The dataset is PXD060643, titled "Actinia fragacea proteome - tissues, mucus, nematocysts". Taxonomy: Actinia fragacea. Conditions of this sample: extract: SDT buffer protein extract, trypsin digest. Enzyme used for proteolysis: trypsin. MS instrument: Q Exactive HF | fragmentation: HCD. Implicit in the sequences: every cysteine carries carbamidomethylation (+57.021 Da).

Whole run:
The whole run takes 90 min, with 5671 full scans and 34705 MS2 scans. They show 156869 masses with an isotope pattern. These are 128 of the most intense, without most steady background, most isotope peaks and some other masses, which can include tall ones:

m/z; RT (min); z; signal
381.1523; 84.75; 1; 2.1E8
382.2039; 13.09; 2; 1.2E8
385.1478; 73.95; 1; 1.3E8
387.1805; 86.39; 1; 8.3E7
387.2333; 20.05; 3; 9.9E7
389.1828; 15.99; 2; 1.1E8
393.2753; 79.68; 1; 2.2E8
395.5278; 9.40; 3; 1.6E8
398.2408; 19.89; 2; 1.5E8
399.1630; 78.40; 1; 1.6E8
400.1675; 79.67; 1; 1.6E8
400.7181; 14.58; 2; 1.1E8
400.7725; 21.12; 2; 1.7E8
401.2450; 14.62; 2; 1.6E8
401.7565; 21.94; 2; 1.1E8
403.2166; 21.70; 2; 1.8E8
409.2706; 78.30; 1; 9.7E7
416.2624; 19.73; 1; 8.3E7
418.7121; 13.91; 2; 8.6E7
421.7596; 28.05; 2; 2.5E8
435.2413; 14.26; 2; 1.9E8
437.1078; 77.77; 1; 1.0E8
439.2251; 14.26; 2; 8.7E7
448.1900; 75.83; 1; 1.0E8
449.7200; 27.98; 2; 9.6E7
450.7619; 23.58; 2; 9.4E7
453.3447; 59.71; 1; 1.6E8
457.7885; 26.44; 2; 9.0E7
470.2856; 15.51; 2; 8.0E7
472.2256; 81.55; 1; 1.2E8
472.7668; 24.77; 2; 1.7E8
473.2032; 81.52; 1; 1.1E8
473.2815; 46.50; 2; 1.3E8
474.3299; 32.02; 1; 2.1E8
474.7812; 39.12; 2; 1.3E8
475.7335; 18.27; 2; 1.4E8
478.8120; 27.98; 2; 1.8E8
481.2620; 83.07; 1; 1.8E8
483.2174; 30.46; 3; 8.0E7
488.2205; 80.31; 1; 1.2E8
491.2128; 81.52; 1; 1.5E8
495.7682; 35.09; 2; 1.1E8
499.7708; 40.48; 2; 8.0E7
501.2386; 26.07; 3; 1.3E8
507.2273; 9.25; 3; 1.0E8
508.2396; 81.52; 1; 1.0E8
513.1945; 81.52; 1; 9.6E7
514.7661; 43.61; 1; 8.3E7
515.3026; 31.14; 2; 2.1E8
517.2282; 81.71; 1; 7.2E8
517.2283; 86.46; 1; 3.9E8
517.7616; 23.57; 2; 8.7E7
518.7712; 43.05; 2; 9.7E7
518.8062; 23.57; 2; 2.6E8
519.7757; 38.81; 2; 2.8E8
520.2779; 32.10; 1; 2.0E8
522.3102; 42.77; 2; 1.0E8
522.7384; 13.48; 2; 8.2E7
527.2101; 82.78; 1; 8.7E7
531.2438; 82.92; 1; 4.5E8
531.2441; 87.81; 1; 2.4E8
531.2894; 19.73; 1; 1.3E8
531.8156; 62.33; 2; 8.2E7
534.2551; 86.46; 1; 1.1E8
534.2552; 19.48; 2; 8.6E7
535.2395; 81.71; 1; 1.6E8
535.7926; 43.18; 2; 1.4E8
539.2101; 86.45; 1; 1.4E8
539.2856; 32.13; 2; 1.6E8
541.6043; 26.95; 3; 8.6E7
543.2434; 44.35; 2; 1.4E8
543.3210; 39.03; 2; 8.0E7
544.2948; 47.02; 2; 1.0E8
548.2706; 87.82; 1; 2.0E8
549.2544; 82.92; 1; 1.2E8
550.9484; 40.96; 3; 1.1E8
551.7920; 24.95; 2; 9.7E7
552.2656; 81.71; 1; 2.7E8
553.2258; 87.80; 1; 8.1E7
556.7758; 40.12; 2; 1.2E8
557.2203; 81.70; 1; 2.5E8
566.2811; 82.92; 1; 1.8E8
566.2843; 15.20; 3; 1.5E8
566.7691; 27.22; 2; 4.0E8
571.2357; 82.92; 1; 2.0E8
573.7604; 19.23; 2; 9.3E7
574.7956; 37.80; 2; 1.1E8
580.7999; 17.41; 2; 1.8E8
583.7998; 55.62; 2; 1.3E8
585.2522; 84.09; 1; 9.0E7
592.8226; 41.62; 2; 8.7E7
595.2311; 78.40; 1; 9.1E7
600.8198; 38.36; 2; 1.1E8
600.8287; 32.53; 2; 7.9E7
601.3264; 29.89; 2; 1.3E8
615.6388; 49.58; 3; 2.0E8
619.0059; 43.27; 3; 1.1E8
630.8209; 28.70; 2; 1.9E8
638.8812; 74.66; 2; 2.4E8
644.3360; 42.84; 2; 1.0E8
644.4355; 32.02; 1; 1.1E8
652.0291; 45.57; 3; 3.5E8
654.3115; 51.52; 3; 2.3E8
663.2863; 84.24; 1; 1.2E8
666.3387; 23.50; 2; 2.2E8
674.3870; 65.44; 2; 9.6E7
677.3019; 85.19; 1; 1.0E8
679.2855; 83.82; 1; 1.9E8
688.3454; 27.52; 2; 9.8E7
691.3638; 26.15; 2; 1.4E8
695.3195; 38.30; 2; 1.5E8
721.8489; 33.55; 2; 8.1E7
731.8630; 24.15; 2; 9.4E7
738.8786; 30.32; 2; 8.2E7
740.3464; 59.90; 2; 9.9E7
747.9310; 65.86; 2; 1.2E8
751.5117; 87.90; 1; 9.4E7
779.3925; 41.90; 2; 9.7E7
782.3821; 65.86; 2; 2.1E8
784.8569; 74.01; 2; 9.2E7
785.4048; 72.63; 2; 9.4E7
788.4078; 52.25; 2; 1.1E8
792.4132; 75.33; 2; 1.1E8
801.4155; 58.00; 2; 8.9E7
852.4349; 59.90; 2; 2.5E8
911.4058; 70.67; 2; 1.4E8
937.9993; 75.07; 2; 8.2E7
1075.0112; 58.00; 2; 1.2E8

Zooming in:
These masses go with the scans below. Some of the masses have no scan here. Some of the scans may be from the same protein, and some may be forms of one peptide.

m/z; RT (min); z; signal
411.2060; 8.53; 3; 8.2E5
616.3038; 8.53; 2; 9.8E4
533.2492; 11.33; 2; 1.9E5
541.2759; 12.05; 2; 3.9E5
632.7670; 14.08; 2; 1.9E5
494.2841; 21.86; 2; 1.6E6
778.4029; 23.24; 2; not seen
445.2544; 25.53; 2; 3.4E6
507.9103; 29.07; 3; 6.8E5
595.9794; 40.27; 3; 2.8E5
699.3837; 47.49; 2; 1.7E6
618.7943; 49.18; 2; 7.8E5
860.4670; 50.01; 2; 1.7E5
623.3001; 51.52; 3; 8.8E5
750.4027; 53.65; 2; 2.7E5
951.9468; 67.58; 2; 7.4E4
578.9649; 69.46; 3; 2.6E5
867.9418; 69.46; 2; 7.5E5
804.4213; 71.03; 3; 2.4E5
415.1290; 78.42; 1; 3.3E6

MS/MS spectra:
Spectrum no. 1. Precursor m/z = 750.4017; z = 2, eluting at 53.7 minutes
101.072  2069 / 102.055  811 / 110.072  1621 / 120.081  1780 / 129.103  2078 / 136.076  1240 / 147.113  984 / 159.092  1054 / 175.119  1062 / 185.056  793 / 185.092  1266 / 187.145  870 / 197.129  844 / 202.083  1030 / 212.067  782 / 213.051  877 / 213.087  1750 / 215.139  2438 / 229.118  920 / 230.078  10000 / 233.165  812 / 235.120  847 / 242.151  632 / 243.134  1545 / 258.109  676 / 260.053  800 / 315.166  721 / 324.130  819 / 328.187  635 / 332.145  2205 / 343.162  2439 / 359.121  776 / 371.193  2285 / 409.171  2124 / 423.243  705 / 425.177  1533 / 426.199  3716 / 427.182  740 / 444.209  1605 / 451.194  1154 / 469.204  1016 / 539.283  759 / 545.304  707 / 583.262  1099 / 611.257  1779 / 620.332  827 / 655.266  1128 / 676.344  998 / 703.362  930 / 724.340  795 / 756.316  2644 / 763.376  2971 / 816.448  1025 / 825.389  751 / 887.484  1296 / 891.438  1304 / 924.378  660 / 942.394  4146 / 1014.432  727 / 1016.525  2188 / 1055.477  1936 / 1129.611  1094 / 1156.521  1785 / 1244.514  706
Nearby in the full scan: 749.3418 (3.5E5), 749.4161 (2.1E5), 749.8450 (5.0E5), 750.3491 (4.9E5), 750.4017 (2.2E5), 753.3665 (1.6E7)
Top candidate: LEQIEALQDEIAK
Estimated probability: 0.99
Source protein: Nesprin-1-like (LOC116308019, A0A6P8J3K3, Actinia tenebrosa)
Ion assignments: a2 = 215.139, b3 = 371.193, y9 = 1016.525, y1-H2O = 129.103, Q immonium = 101.072, b2 = 243.134, y8 = 887.484, y10 = 1129.611, y7 = 816.448, y1 = 147.113, y6 = 703.362, y11-H2O^2 = 620.332, E immonium = 102.055

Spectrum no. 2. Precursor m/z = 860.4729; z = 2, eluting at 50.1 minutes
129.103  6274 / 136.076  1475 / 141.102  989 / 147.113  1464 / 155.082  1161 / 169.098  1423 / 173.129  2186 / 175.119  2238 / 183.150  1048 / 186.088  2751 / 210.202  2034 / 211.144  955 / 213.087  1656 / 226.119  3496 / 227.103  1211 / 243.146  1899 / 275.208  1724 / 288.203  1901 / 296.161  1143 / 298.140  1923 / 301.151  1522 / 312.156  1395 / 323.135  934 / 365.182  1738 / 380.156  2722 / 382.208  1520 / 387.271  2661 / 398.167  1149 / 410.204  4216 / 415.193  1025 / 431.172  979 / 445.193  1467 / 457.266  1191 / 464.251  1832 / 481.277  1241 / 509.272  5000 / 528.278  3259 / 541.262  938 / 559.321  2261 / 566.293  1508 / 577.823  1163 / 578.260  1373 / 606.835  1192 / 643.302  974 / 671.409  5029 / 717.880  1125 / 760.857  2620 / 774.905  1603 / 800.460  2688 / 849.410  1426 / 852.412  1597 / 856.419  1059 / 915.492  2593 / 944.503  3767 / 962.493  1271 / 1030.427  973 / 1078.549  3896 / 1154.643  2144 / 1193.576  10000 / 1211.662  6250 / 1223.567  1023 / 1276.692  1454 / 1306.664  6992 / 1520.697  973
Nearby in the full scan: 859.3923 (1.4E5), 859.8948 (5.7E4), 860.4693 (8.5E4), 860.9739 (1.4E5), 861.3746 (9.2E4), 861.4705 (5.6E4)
Top candidate: [-17.0265]-QLANVGPIGTDPEAVKK
Estimated probability: 0.99
Source protein: Nesprin-1-like (LOC116308019, A0A6P8J3K3, Actinia tenebrosa)
Ion assignments: y1-H2O = 129.103, y12 = 1211.662, y6 = 671.409, b5 = 509.272, b4 = 410.204, y9 = 944.503, y11 = 1154.643, int. PEA = 298.140, y2 = 275.208, a4 = 382.208, b6 = 566.293, y1 = 147.113, a5 = 481.277, y11^2 = 577.823, b3 = 296.161
Probable co-eluting peptide: GDNKIDYDQIGDVLR (2+), giving y1 = 175.119, y2 = 288.203, y3 = 387.271, b4 = 415.193, b5 = 528.278, y5 = 559.321, b6 = 643.302, y7 = 800.460, y8 = 915.492, y9 = 1078.549, y10 = 1193.576, y11 = 1306.664

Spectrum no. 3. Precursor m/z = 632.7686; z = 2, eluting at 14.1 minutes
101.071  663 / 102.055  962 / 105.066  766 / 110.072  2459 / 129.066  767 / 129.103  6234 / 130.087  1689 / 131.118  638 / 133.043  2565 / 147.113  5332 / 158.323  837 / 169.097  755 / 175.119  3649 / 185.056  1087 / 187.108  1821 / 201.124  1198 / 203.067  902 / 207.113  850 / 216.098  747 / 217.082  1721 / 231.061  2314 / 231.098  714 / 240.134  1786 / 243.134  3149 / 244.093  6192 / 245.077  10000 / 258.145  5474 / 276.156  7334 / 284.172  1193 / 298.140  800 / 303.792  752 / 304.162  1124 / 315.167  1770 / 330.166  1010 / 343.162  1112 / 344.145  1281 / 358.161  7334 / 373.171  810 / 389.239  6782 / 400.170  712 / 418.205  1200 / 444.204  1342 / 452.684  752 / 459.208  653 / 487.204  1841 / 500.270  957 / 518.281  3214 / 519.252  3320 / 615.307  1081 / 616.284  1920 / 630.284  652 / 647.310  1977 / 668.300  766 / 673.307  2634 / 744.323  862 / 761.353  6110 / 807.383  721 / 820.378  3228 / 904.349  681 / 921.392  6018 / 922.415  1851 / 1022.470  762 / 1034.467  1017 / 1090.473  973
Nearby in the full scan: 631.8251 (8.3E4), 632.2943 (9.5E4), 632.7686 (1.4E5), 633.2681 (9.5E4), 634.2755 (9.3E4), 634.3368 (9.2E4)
Top candidate: DDLCNQTNER
Estimated probability: 0.99
Source protein: Nesprin-1-like (LOC116308019, A0A6P8J3K3, Actinia tenebrosa)
Ion assignments: y6 = 761.353, y7 = 921.392, y1 = 175.119, y4 = 519.252, C(cam) immonium = 133.043, b2 = 231.061, y5 = 647.310, b3 = 344.145, y3 = 418.205, y2 = 304.162, y8 = 1034.467, E immonium = 102.055, a2 = 203.067, y6-NH3 = 744.323, y7-NH3^2 = 452.684, y7-NH3 = 904.349, Q immonium = 101.071, y5-NH3 = 630.284

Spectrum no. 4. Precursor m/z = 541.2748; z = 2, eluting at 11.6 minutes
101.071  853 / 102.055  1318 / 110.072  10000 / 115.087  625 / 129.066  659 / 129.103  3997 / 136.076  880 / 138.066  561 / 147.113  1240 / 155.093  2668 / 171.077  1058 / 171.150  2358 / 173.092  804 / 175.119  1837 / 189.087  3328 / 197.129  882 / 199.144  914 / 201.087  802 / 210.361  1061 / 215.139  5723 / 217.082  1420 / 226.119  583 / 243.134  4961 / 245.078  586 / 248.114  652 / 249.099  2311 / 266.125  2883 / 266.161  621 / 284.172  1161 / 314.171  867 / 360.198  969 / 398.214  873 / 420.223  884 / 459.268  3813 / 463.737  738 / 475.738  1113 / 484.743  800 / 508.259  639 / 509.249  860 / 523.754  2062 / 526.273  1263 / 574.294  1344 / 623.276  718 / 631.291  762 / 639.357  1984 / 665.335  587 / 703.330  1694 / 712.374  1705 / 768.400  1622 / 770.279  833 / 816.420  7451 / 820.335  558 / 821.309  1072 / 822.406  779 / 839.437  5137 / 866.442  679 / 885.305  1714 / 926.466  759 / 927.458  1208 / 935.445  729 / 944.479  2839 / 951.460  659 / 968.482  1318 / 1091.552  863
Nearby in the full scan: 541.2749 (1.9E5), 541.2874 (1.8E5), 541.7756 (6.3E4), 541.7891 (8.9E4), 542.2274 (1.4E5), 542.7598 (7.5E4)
Top candidate: HQLEDVGQR
Estimated probability: 0.99
Source protein: Nesprin-1-like (LOC116308019, A0A6P8J3K3, Actinia tenebrosa)
Ion assignments: H immonium = 110.072, y7 = 816.420, y4 = 459.268, b2 = 266.125, y8 = 944.479, b2-NH3 = 249.099, y1 = 175.119, y6 = 703.330, y5 = 574.294, E immonium = 102.055, y8-NH3 = 927.458, y3 = 360.198, Q immonium = 101.071, y8-H2O = 926.466, y8-H2O^2 = 463.737, b5 = 623.276, b2-H2O = 248.114

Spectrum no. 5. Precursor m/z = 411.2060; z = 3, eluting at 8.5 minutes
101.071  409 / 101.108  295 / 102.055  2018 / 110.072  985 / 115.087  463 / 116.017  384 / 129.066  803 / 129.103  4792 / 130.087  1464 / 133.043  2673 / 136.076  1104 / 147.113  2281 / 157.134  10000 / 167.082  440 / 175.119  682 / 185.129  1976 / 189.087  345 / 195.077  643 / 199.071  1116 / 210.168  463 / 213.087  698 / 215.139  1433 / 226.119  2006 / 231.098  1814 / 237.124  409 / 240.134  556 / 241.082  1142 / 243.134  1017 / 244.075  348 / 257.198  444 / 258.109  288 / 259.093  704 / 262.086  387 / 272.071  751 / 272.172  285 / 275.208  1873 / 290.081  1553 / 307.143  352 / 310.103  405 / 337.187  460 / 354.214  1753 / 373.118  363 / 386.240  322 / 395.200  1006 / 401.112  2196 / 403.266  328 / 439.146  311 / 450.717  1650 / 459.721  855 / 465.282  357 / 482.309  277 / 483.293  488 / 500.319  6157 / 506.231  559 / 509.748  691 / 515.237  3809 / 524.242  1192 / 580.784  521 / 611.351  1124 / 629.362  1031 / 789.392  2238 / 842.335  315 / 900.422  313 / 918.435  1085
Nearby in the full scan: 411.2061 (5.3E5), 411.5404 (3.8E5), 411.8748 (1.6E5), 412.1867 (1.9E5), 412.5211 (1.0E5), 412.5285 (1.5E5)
Top candidate: ALEECEPQKK
Estimated probability: 0.99
Source protein: Nesprin-1-like (LOC116308019, A0A6P8J3K3, Actinia tenebrosa)
Ion assignments: a2 = 157.134, y4 = 500.319, y1-H2O = 129.103, y8-H2O^2 = 515.237, C(cam) immonium = 133.043, y1 = 147.113, y6 = 789.392, E immonium = 102.055, int. PQ = 226.119, b2 = 185.129, y2 = 275.208, int. EE-CO = 231.098, int. PQK = 354.214, y7-H2O^2 = 450.717, int. EC = 290.081, y1-NH3 = 130.087, int. LE-CO = 215.139, y8^2 = 524.242, int. EE-H2O = 241.082, y5-H2O = 611.351, y7 = 918.435, y5 = 629.362, int. LE = 243.134, y6^2 = 395.200, y7^2 = 459.721, int. EC-H2O = 272.071, int. EE = 259.093, y9^2 = 580.784, y4-NH3 = 483.293, y2-H2O = 257.198, Q immonium = 101.071, int. EC-CO = 262.086, y3 = 403.266, y3-NH3 = 386.240, y7-H2O = 900.422, K immonium = 101.108, y4-H2O = 482.309

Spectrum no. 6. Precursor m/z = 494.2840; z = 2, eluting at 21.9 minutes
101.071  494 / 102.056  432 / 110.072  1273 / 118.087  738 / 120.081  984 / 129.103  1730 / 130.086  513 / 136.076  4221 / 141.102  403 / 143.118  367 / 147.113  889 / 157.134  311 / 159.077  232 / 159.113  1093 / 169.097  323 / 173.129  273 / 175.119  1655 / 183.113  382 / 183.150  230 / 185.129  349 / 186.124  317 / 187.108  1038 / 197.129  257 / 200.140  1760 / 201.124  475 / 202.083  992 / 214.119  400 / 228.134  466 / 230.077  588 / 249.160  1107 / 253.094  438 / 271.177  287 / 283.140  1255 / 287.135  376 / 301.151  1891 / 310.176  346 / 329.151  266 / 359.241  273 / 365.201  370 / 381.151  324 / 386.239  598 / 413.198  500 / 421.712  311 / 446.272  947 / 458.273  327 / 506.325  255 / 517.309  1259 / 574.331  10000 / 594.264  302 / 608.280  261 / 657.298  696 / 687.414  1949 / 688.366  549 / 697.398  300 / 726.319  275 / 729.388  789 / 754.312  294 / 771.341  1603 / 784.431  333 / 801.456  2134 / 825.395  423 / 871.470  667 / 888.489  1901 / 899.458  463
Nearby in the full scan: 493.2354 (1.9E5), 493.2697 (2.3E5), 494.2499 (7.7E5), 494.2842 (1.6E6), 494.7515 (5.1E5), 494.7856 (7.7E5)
Top candidate: VSNIGASAIR
Estimated probability: 0.99
Source protein: Carboxypeptidase B-like (LOC116293345, A0A6P8HJR5, Actinia tenebrosa)
Ion assignments: y6 = 574.331, y8 = 801.456, y7 = 687.414, y9 = 888.489, b3 = 301.151, int. NI-CO = 200.140, y1 = 175.119, y5 = 517.309, b3-H2O = 283.140, a2 = 159.113, b2 = 187.108, int. SN = 202.083, y4 = 446.272, y9-NH3 = 871.470, int. NI = 228.134, int. GASA = 287.135, int. AI = 185.129, y8-NH3 = 784.431, b2-H2O = 169.097, int. AI-CO = 157.134, y2-NH3 = 271.177, y3 = 359.241, int. AS = 159.077

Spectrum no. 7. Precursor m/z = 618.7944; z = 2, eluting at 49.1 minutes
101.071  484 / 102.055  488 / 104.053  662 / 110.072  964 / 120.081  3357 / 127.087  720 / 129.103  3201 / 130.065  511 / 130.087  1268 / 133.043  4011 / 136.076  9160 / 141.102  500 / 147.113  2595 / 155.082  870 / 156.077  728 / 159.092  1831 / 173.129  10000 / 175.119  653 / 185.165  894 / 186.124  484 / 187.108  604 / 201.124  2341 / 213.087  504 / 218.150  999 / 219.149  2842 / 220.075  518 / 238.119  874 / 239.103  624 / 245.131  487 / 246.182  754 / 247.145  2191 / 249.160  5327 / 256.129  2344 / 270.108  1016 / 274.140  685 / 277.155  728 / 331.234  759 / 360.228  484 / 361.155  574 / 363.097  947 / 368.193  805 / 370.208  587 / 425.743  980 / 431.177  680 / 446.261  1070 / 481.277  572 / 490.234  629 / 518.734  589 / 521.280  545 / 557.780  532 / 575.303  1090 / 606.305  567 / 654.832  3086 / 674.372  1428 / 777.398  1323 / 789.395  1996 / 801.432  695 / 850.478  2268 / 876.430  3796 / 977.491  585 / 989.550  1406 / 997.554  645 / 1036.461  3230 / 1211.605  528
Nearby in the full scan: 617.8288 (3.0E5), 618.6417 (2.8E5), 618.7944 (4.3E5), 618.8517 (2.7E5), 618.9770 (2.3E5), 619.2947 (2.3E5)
Top candidate: SLCSDVEDLAK
Estimated probability: 0.99
Source protein: Nesprin-1-like (LOC116308019, A0A6P8J3K3, Actinia tenebrosa)
Ion assignments: a2 = 173.129, C(cam) immonium = 133.043, y8 = 876.430, y9 = 1036.461, y1-H2O = 129.103, y1 = 147.113, b2 = 201.124, y7 = 789.395, y6 = 674.372, y1-NH3 = 130.087, y5 = 575.303, y4 = 446.261, y2 = 218.150, int. CSD = 363.097, y3 = 331.234, int. SDVE = 431.177, y9^2 = 518.734, b3 = 361.155, E immonium = 102.055

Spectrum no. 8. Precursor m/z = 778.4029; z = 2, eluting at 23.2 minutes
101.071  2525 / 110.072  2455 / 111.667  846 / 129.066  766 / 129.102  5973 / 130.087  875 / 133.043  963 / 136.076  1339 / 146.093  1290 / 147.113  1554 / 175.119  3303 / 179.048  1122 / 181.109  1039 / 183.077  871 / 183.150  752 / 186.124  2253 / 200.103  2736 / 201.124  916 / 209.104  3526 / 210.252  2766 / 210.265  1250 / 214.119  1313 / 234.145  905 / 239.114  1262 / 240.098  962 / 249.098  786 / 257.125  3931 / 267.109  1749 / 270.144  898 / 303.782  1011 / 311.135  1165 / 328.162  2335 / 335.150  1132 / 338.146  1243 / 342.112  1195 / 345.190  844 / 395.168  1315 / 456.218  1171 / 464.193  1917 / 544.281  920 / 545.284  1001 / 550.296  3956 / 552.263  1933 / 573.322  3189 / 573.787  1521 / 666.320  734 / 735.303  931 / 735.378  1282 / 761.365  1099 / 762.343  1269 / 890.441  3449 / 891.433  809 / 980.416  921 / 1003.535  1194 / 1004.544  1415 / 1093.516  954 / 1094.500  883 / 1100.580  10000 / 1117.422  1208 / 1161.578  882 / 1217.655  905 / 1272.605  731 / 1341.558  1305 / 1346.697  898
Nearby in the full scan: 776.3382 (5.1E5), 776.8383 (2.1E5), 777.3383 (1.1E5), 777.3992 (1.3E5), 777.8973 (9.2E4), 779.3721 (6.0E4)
Top candidate: AQQQPISTEPETVK
Estimated probability: 0.99
Source protein: Nesprin-1-like (LOC116308019, A0A6P8J3K3, Actinia tenebrosa)
Ion assignments: y10 = 1100.580, y1-H2O = 129.102, y8 = 890.441, y5 = 573.322, b2 = 200.103, Q immonium = 101.071, b3 = 328.162, y1 = 147.113, y9+i = 1004.544, b7-H2O = 735.378, y9 = 1003.535, b4 = 456.218, b3-NH3 = 311.135, y1-NH3 = 130.087, b2-NH3 = 183.077

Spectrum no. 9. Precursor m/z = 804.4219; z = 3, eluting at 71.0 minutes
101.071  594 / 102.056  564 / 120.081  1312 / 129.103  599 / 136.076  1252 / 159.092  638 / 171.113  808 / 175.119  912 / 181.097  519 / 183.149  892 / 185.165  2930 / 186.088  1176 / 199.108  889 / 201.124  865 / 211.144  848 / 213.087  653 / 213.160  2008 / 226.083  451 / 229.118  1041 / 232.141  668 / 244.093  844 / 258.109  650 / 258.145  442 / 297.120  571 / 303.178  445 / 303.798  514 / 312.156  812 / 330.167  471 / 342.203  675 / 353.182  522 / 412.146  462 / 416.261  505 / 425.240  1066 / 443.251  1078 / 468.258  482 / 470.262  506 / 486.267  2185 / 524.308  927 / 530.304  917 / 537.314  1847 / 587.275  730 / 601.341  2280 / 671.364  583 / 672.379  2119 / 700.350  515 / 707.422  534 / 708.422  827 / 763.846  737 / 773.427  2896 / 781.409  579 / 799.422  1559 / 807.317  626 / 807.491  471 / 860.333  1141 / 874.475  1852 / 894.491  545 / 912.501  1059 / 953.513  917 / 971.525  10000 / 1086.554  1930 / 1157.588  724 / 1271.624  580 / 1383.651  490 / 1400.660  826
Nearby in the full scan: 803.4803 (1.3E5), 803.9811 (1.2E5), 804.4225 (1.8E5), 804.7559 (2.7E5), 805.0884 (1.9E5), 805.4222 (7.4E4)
Top candidate: IVETVEQLVENADPTTAANLQR
Estimated probability: 0.99
Source protein: Nesprin-1-like (LOC116308019, A0A6P8J3K3, Actinia tenebrosa)
Ion assignments: y9 = 971.525, a2 = 185.165, y7 = 773.427, y5 = 601.341, y9^2 = 486.267, y6 = 672.379, b2 = 213.160, y10 = 1086.554, y8 = 874.475, b7 = 799.422, int. NA = 186.088, b4 = 443.251, b4-H2O = 425.240, b8 = 912.501, int. VE = 229.118, b5-H2O = 524.308, y4 = 530.304, y9-H2O = 953.513, y1 = 175.119, int. PT = 199.108, int. TV = 201.124, int. EN = 244.093, int. VET-H2O = 312.156, int. PT-CO = 171.113, y11 = 1157.588, b3 = 342.203, int. DP = 213.087, int. EQ = 258.109, Q immonium = 101.071, b6 = 671.364, y12 = 1271.624, b7-H2O = 781.409, E immonium = 102.056, b8-H2O = 894.491, int. PT-H2O = 181.097, int. VEQL = 470.262, y3 = 416.261, y13-NH3 = 1383.651, int. VET = 330.167, int. EN-H2O = 226.083, y2 = 303.178

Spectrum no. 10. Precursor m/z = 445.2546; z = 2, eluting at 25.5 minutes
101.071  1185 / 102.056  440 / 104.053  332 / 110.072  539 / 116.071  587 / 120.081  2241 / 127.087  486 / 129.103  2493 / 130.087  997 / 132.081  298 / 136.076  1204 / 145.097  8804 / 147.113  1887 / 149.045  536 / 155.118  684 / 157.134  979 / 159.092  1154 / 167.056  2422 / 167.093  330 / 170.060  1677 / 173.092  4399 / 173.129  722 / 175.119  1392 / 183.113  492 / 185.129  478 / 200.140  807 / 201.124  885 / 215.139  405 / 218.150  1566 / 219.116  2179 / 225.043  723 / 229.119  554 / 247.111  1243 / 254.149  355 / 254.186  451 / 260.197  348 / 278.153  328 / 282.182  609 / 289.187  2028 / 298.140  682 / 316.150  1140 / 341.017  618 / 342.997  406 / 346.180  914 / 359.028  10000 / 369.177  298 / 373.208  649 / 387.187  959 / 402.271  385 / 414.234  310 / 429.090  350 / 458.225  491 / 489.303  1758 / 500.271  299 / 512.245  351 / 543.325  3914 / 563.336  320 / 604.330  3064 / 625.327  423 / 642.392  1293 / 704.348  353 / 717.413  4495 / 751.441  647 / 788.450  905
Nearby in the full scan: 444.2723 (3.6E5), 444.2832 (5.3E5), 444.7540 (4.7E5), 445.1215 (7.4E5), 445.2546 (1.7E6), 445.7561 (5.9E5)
Top candidate: TALDSLAAK
Estimated probability: 0.99
Source protein: Nesprin-1-like (LOC116308019, A0A6P8J3K3, Actinia tenebrosa)
Ion assignments: a2 = 145.097, y7 = 717.413, b2 = 173.092, y6 = 604.330, y1-H2O = 129.103, y3 = 289.187, y1 = 147.113, y5 = 489.303, y2 = 218.150, int. LDS = 316.150, y1-NH3 = 130.087, int. ALDS = 387.187, y8 = 788.450, y2-NH3 = 201.124, y2-H2O = 200.140, int. LDS-H2O = 298.140, y4 = 402.271

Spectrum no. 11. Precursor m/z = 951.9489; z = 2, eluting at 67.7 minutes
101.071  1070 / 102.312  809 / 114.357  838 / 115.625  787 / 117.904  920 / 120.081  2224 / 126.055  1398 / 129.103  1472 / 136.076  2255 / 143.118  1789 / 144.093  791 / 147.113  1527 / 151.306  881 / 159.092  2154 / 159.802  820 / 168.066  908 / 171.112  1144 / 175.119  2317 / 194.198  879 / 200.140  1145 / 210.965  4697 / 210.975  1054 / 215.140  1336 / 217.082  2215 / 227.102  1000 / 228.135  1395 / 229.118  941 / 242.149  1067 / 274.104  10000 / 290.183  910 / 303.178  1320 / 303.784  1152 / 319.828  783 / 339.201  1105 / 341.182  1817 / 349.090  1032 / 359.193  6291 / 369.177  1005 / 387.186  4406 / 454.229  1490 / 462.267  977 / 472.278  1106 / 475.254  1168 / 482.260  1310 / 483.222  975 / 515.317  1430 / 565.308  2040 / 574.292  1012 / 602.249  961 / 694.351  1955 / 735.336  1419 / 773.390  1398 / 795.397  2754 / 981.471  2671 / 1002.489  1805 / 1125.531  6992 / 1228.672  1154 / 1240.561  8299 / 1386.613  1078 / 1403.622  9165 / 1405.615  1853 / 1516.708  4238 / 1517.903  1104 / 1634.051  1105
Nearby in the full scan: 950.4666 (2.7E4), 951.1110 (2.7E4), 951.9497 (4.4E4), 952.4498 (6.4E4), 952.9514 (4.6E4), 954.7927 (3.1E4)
Top candidate: TDGILYDGSWTEYVQR
Estimated probability: 0.99
Source protein: 3-mercaptopyruvate sulfurtransferase-like (LOC116288800, A0A6P8HFY5, Actinia tenebrosa)
Ion assignments: b3 = 274.104, y11 = 1403.622, y10 = 1240.561, y9 = 1125.531, a4 = 359.193, b4 = 387.186, y12 = 1516.708, y6 = 795.397, y7 = 981.471, y1 = 175.119, Y immonium = 136.076, b2 = 217.082, W immonium = 159.092, y4 = 565.308, y5 = 694.351, int. GI-CO = 143.118, int. VQ = 228.135, y2 = 303.178, b5-H2O = 482.260, int. VQ-CO = 200.140, int. GI = 171.112, Q immonium = 101.071, b4-H2O = 369.177

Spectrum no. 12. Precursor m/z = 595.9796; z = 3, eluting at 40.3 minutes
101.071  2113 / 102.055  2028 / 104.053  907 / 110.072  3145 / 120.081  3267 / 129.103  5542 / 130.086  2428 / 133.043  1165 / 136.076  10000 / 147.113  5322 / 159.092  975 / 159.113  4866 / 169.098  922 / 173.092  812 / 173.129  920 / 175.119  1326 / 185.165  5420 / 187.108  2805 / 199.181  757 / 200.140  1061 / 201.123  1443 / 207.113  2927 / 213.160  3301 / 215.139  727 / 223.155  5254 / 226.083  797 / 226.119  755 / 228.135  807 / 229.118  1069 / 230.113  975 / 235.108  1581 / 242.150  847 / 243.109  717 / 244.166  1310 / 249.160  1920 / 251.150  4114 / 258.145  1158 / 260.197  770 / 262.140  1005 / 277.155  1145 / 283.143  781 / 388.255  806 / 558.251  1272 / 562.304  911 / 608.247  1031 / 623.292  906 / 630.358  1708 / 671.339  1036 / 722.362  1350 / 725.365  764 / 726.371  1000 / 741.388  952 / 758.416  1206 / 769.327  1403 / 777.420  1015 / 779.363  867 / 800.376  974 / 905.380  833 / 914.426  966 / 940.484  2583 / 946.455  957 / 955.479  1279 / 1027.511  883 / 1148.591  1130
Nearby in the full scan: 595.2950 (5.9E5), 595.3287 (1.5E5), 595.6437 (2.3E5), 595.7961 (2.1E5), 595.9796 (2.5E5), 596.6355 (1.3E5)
Top candidate: DKADQLENLQNQLQK picked at isotope +1
Estimated probability: 0.99
Source protein: Nesprin-1-like (LOC116308019, A0A6P8J3K3, Actinia tenebrosa)
Ion assignments: y1-H2O = 129.103, y1 = 147.113, y1-NH3 = 130.086, Q immonium = 101.071, E immonium = 102.055, y5 = 630.358, b5 = 558.251, y6 = 758.416, y2-NH3 = 258.145, b6 = 671.339, b7 = 800.376, b8 = 914.426, y6-NH3 = 741.388, b9 = 1027.511, y3 = 388.255, b2-H2O = 226.119

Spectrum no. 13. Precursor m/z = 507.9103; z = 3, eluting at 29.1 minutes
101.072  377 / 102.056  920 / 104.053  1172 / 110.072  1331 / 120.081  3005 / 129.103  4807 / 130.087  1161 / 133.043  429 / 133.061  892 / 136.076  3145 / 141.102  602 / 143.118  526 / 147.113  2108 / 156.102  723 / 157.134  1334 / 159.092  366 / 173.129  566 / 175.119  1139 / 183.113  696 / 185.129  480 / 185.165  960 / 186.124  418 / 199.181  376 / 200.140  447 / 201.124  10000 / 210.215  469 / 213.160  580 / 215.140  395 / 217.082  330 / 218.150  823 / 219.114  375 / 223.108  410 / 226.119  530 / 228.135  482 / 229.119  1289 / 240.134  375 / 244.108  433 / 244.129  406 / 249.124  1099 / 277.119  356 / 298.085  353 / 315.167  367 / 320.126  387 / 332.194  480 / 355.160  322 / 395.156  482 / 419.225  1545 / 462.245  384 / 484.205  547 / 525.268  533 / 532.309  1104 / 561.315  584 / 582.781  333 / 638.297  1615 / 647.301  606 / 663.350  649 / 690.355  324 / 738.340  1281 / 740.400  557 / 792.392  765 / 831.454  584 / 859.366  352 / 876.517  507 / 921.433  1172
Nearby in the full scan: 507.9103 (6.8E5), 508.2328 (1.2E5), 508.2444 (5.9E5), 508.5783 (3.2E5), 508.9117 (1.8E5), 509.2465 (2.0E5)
Top candidate: DIEDKEEMLSNAK
Estimated probability: 0.99
Source protein: Nesprin-1-like (LOC116308019, A0A6P8J3K3, Actinia tenebrosa)
Ion assignments: a2 = 201.124, y1-H2O = 129.103, y1 = 147.113, y11-H2O^2 = 638.297, y4 = 419.225, b2 = 229.119, y8 = 921.433, M immonium = 104.053, y1-NH3 = 130.087, y5 = 532.309, E immonium = 102.056, y2 = 218.150, y7 = 792.392, y6 = 663.350, y11^2 = 647.301, y9^2 = 525.268, y3 = 332.194, y2-H2O = 200.140, int. DK = 244.129, y3-NH3 = 315.167, b7 = 859.366, y10^2 = 582.781

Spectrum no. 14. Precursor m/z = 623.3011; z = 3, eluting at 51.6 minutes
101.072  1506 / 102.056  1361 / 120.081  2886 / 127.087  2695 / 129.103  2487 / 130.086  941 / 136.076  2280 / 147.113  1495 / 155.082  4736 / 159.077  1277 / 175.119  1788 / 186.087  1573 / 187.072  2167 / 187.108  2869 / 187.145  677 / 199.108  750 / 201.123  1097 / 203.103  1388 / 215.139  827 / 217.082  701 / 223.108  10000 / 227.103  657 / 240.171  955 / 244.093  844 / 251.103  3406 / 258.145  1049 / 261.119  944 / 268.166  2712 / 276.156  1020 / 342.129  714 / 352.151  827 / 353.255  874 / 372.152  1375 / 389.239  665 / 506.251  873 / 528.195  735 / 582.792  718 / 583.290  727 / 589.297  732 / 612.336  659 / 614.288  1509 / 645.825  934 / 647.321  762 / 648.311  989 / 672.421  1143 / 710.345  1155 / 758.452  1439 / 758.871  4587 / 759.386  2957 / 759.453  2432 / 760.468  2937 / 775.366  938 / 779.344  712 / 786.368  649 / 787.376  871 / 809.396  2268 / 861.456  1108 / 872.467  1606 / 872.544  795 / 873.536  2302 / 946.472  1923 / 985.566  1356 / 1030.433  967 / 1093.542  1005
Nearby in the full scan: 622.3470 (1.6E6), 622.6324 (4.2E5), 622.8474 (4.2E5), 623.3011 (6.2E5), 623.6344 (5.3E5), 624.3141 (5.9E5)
Top candidate: SYTPEDADKTLEELEK
Estimated probability: 0.99
Source protein: Nesprin-1-like (LOC116308019, A0A6P8J3K3, Actinia tenebrosa)
Ion assignments: a2 = 223.108, y13^2 = 758.871, b2 = 251.103, y1-H2O = 129.103, Y immonium = 136.076, y14^2 = 809.396, y1 = 147.113, E immonium = 102.056, y12^2 = 710.345, y7 = 861.456, y2-H2O = 258.145, y2 = 276.156, y1-NH3 = 130.086, y11^2 = 645.825, y13^3 = 506.251, b3 = 352.151, y5 = 647.321, int. PEDAD = 528.195, int. PED = 342.129, y3 = 389.239

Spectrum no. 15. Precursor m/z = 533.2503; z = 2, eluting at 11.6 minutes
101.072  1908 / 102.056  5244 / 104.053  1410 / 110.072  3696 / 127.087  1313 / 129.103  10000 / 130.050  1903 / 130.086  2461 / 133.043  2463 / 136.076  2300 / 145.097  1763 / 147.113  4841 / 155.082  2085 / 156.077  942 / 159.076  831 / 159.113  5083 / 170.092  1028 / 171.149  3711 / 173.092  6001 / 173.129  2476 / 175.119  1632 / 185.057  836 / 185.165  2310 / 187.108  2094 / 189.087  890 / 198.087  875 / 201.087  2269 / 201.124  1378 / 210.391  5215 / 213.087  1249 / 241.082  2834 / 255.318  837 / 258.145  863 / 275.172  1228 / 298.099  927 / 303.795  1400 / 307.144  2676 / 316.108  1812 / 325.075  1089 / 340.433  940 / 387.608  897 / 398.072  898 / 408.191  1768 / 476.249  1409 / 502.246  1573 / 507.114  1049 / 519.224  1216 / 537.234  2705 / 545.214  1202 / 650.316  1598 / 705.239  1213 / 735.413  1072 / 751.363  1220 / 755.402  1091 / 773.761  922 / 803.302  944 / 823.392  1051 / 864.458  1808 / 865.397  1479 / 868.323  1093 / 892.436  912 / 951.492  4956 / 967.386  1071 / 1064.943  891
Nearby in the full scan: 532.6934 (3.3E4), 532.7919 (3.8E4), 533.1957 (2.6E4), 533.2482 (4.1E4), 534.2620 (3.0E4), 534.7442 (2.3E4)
Top candidate: AENTLETCK
Estimated probability: 0.99
Source protein: Nesprin-1-like (LOC116308019, A0A6P8J3K3, Actinia tenebrosa)
Ion assignments: y1-H2O = 129.103, a2 = 173.092, E immonium = 102.056, y1 = 147.113, y4 = 537.234, y2 = 307.144, C(cam) immonium = 133.043, y1-NH3 = 130.086, b2 = 201.087, y3 = 408.191, y5 = 650.316, y6 = 751.363, y4-H2O = 519.224

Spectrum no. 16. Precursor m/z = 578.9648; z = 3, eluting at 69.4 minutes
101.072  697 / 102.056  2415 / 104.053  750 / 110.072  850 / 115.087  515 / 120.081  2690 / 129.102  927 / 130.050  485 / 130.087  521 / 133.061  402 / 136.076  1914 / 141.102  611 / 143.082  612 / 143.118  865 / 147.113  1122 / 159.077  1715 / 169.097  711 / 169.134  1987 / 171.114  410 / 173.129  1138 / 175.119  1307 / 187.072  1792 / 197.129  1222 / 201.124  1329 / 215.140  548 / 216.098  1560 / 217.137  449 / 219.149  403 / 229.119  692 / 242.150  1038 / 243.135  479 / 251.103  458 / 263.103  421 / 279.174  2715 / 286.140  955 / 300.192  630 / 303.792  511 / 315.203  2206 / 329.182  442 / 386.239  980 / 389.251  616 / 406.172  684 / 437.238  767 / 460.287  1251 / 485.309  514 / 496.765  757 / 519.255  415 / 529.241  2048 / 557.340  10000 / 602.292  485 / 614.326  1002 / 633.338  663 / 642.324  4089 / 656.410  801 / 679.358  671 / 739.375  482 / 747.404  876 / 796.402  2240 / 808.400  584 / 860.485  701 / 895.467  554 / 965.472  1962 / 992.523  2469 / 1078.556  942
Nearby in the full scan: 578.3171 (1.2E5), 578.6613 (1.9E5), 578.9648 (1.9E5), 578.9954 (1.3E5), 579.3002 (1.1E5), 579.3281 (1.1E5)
Top candidate: DAVSQLEPVYNQLMK
Estimated probability: 0.99
Source protein: Nesprin-1-like (LOC116308019, A0A6P8J3K3, Actinia tenebrosa)
Ion assignments: y8 = 992.523, E immonium = 102.056, y6 = 796.402, Y immonium = 136.076, b2 = 187.072, a2 = 159.077, y1 = 147.113, b3 = 286.140, y1-H2O = 129.102, y8^2 = 496.765, M immonium = 104.053, Q immonium = 101.072, int. YNQ = 406.172, y5 = 633.338, y7 = 895.467, y1-NH3 = 130.087, int. PVYNQ = 602.292, int. SQL = 329.182, int. YNQL = 519.255
Probable co-eluting peptide: DYLHLPPEIVPATLR (3+), giving y1 = 175.119, y3 = 389.251, y4 = 460.287, b4 = 529.241, y5 = 557.340, b5 = 642.324, y6 = 656.410, b6 = 739.375, b8 = 965.472, b9 = 1078.556

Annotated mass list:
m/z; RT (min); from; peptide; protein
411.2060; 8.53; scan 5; ALEECEPQKK; Nesprin-1-like (A0A6P8J3K3)
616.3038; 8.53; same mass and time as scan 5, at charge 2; ALEECEPQKK; Nesprin-1-like (A0A6P8J3K3)
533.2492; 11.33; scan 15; AENTLETCK; Nesprin-1-like (A0A6P8J3K3)
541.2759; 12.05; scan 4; HQLEDVGQR; Nesprin-1-like (A0A6P8J3K3)
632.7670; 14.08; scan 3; DDLCNQTNER; Nesprin-1-like (A0A6P8J3K3)
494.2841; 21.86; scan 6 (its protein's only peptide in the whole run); VSNIGASAIR; Carboxypeptidase B-like (A0A6P8HJR5) (rests on one peptide)
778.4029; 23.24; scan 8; AQQQPISTEPETVK; Nesprin-1-like (A0A6P8J3K3)
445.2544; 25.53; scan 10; TALDSLAAK; Nesprin-1-like (A0A6P8J3K3)
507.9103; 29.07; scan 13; DIEDKEEMLSNAK; Nesprin-1-like (A0A6P8J3K3)
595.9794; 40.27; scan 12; DKADQLENLQNQLQK picked at isotope +1; Nesprin-1-like (A0A6P8J3K3)
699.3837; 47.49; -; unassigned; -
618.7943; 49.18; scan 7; SLCSDVEDLAK; Nesprin-1-like (A0A6P8J3K3)
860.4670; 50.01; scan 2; [-17.0265]-QLANVGPIGTDPEAVKK; Nesprin-1-like (A0A6P8J3K3)
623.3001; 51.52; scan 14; SYTPEDADKTLEELEK; Nesprin-1-like (A0A6P8J3K3)
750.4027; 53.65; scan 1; LEQIEALQDEIAK; Nesprin-1-like (A0A6P8J3K3)
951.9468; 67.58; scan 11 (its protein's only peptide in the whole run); TDGILYDGSWTEYVQR; 3-mercaptopyruvate sulfurtransferase-like (A0A6P8HFY5) (rests on one peptide)
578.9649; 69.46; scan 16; DAVSQLEPVYNQLMK; Nesprin-1-like (A0A6P8J3K3)
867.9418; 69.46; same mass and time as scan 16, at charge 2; DAVSQLEPVYNQLMK; Nesprin-1-like (A0A6P8J3K3)
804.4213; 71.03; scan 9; IVETVEQLVENADPTTAANLQR; Nesprin-1-like (A0A6P8J3K3)
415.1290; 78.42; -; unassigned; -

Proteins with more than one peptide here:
- Scans 1, 2, 3, 4, 5, 7, 8, 9, 10, 12, 13, 14, 15 and 16: 14 peptides of Nesprin-1-like (LOC116308019, A0A6P8J3K3, Actinia tenebrosa). These scans cover residues 7719-7731, 7931-7946, 8177-8185, 8435-8447, 8467-8475, 8497-8506, 9022-9035, 9088-9096, 9157-9171, 9900-9916, 10637-10651, 11283-11293, 11826-11835 and 12016-12037 of its 13081 residues.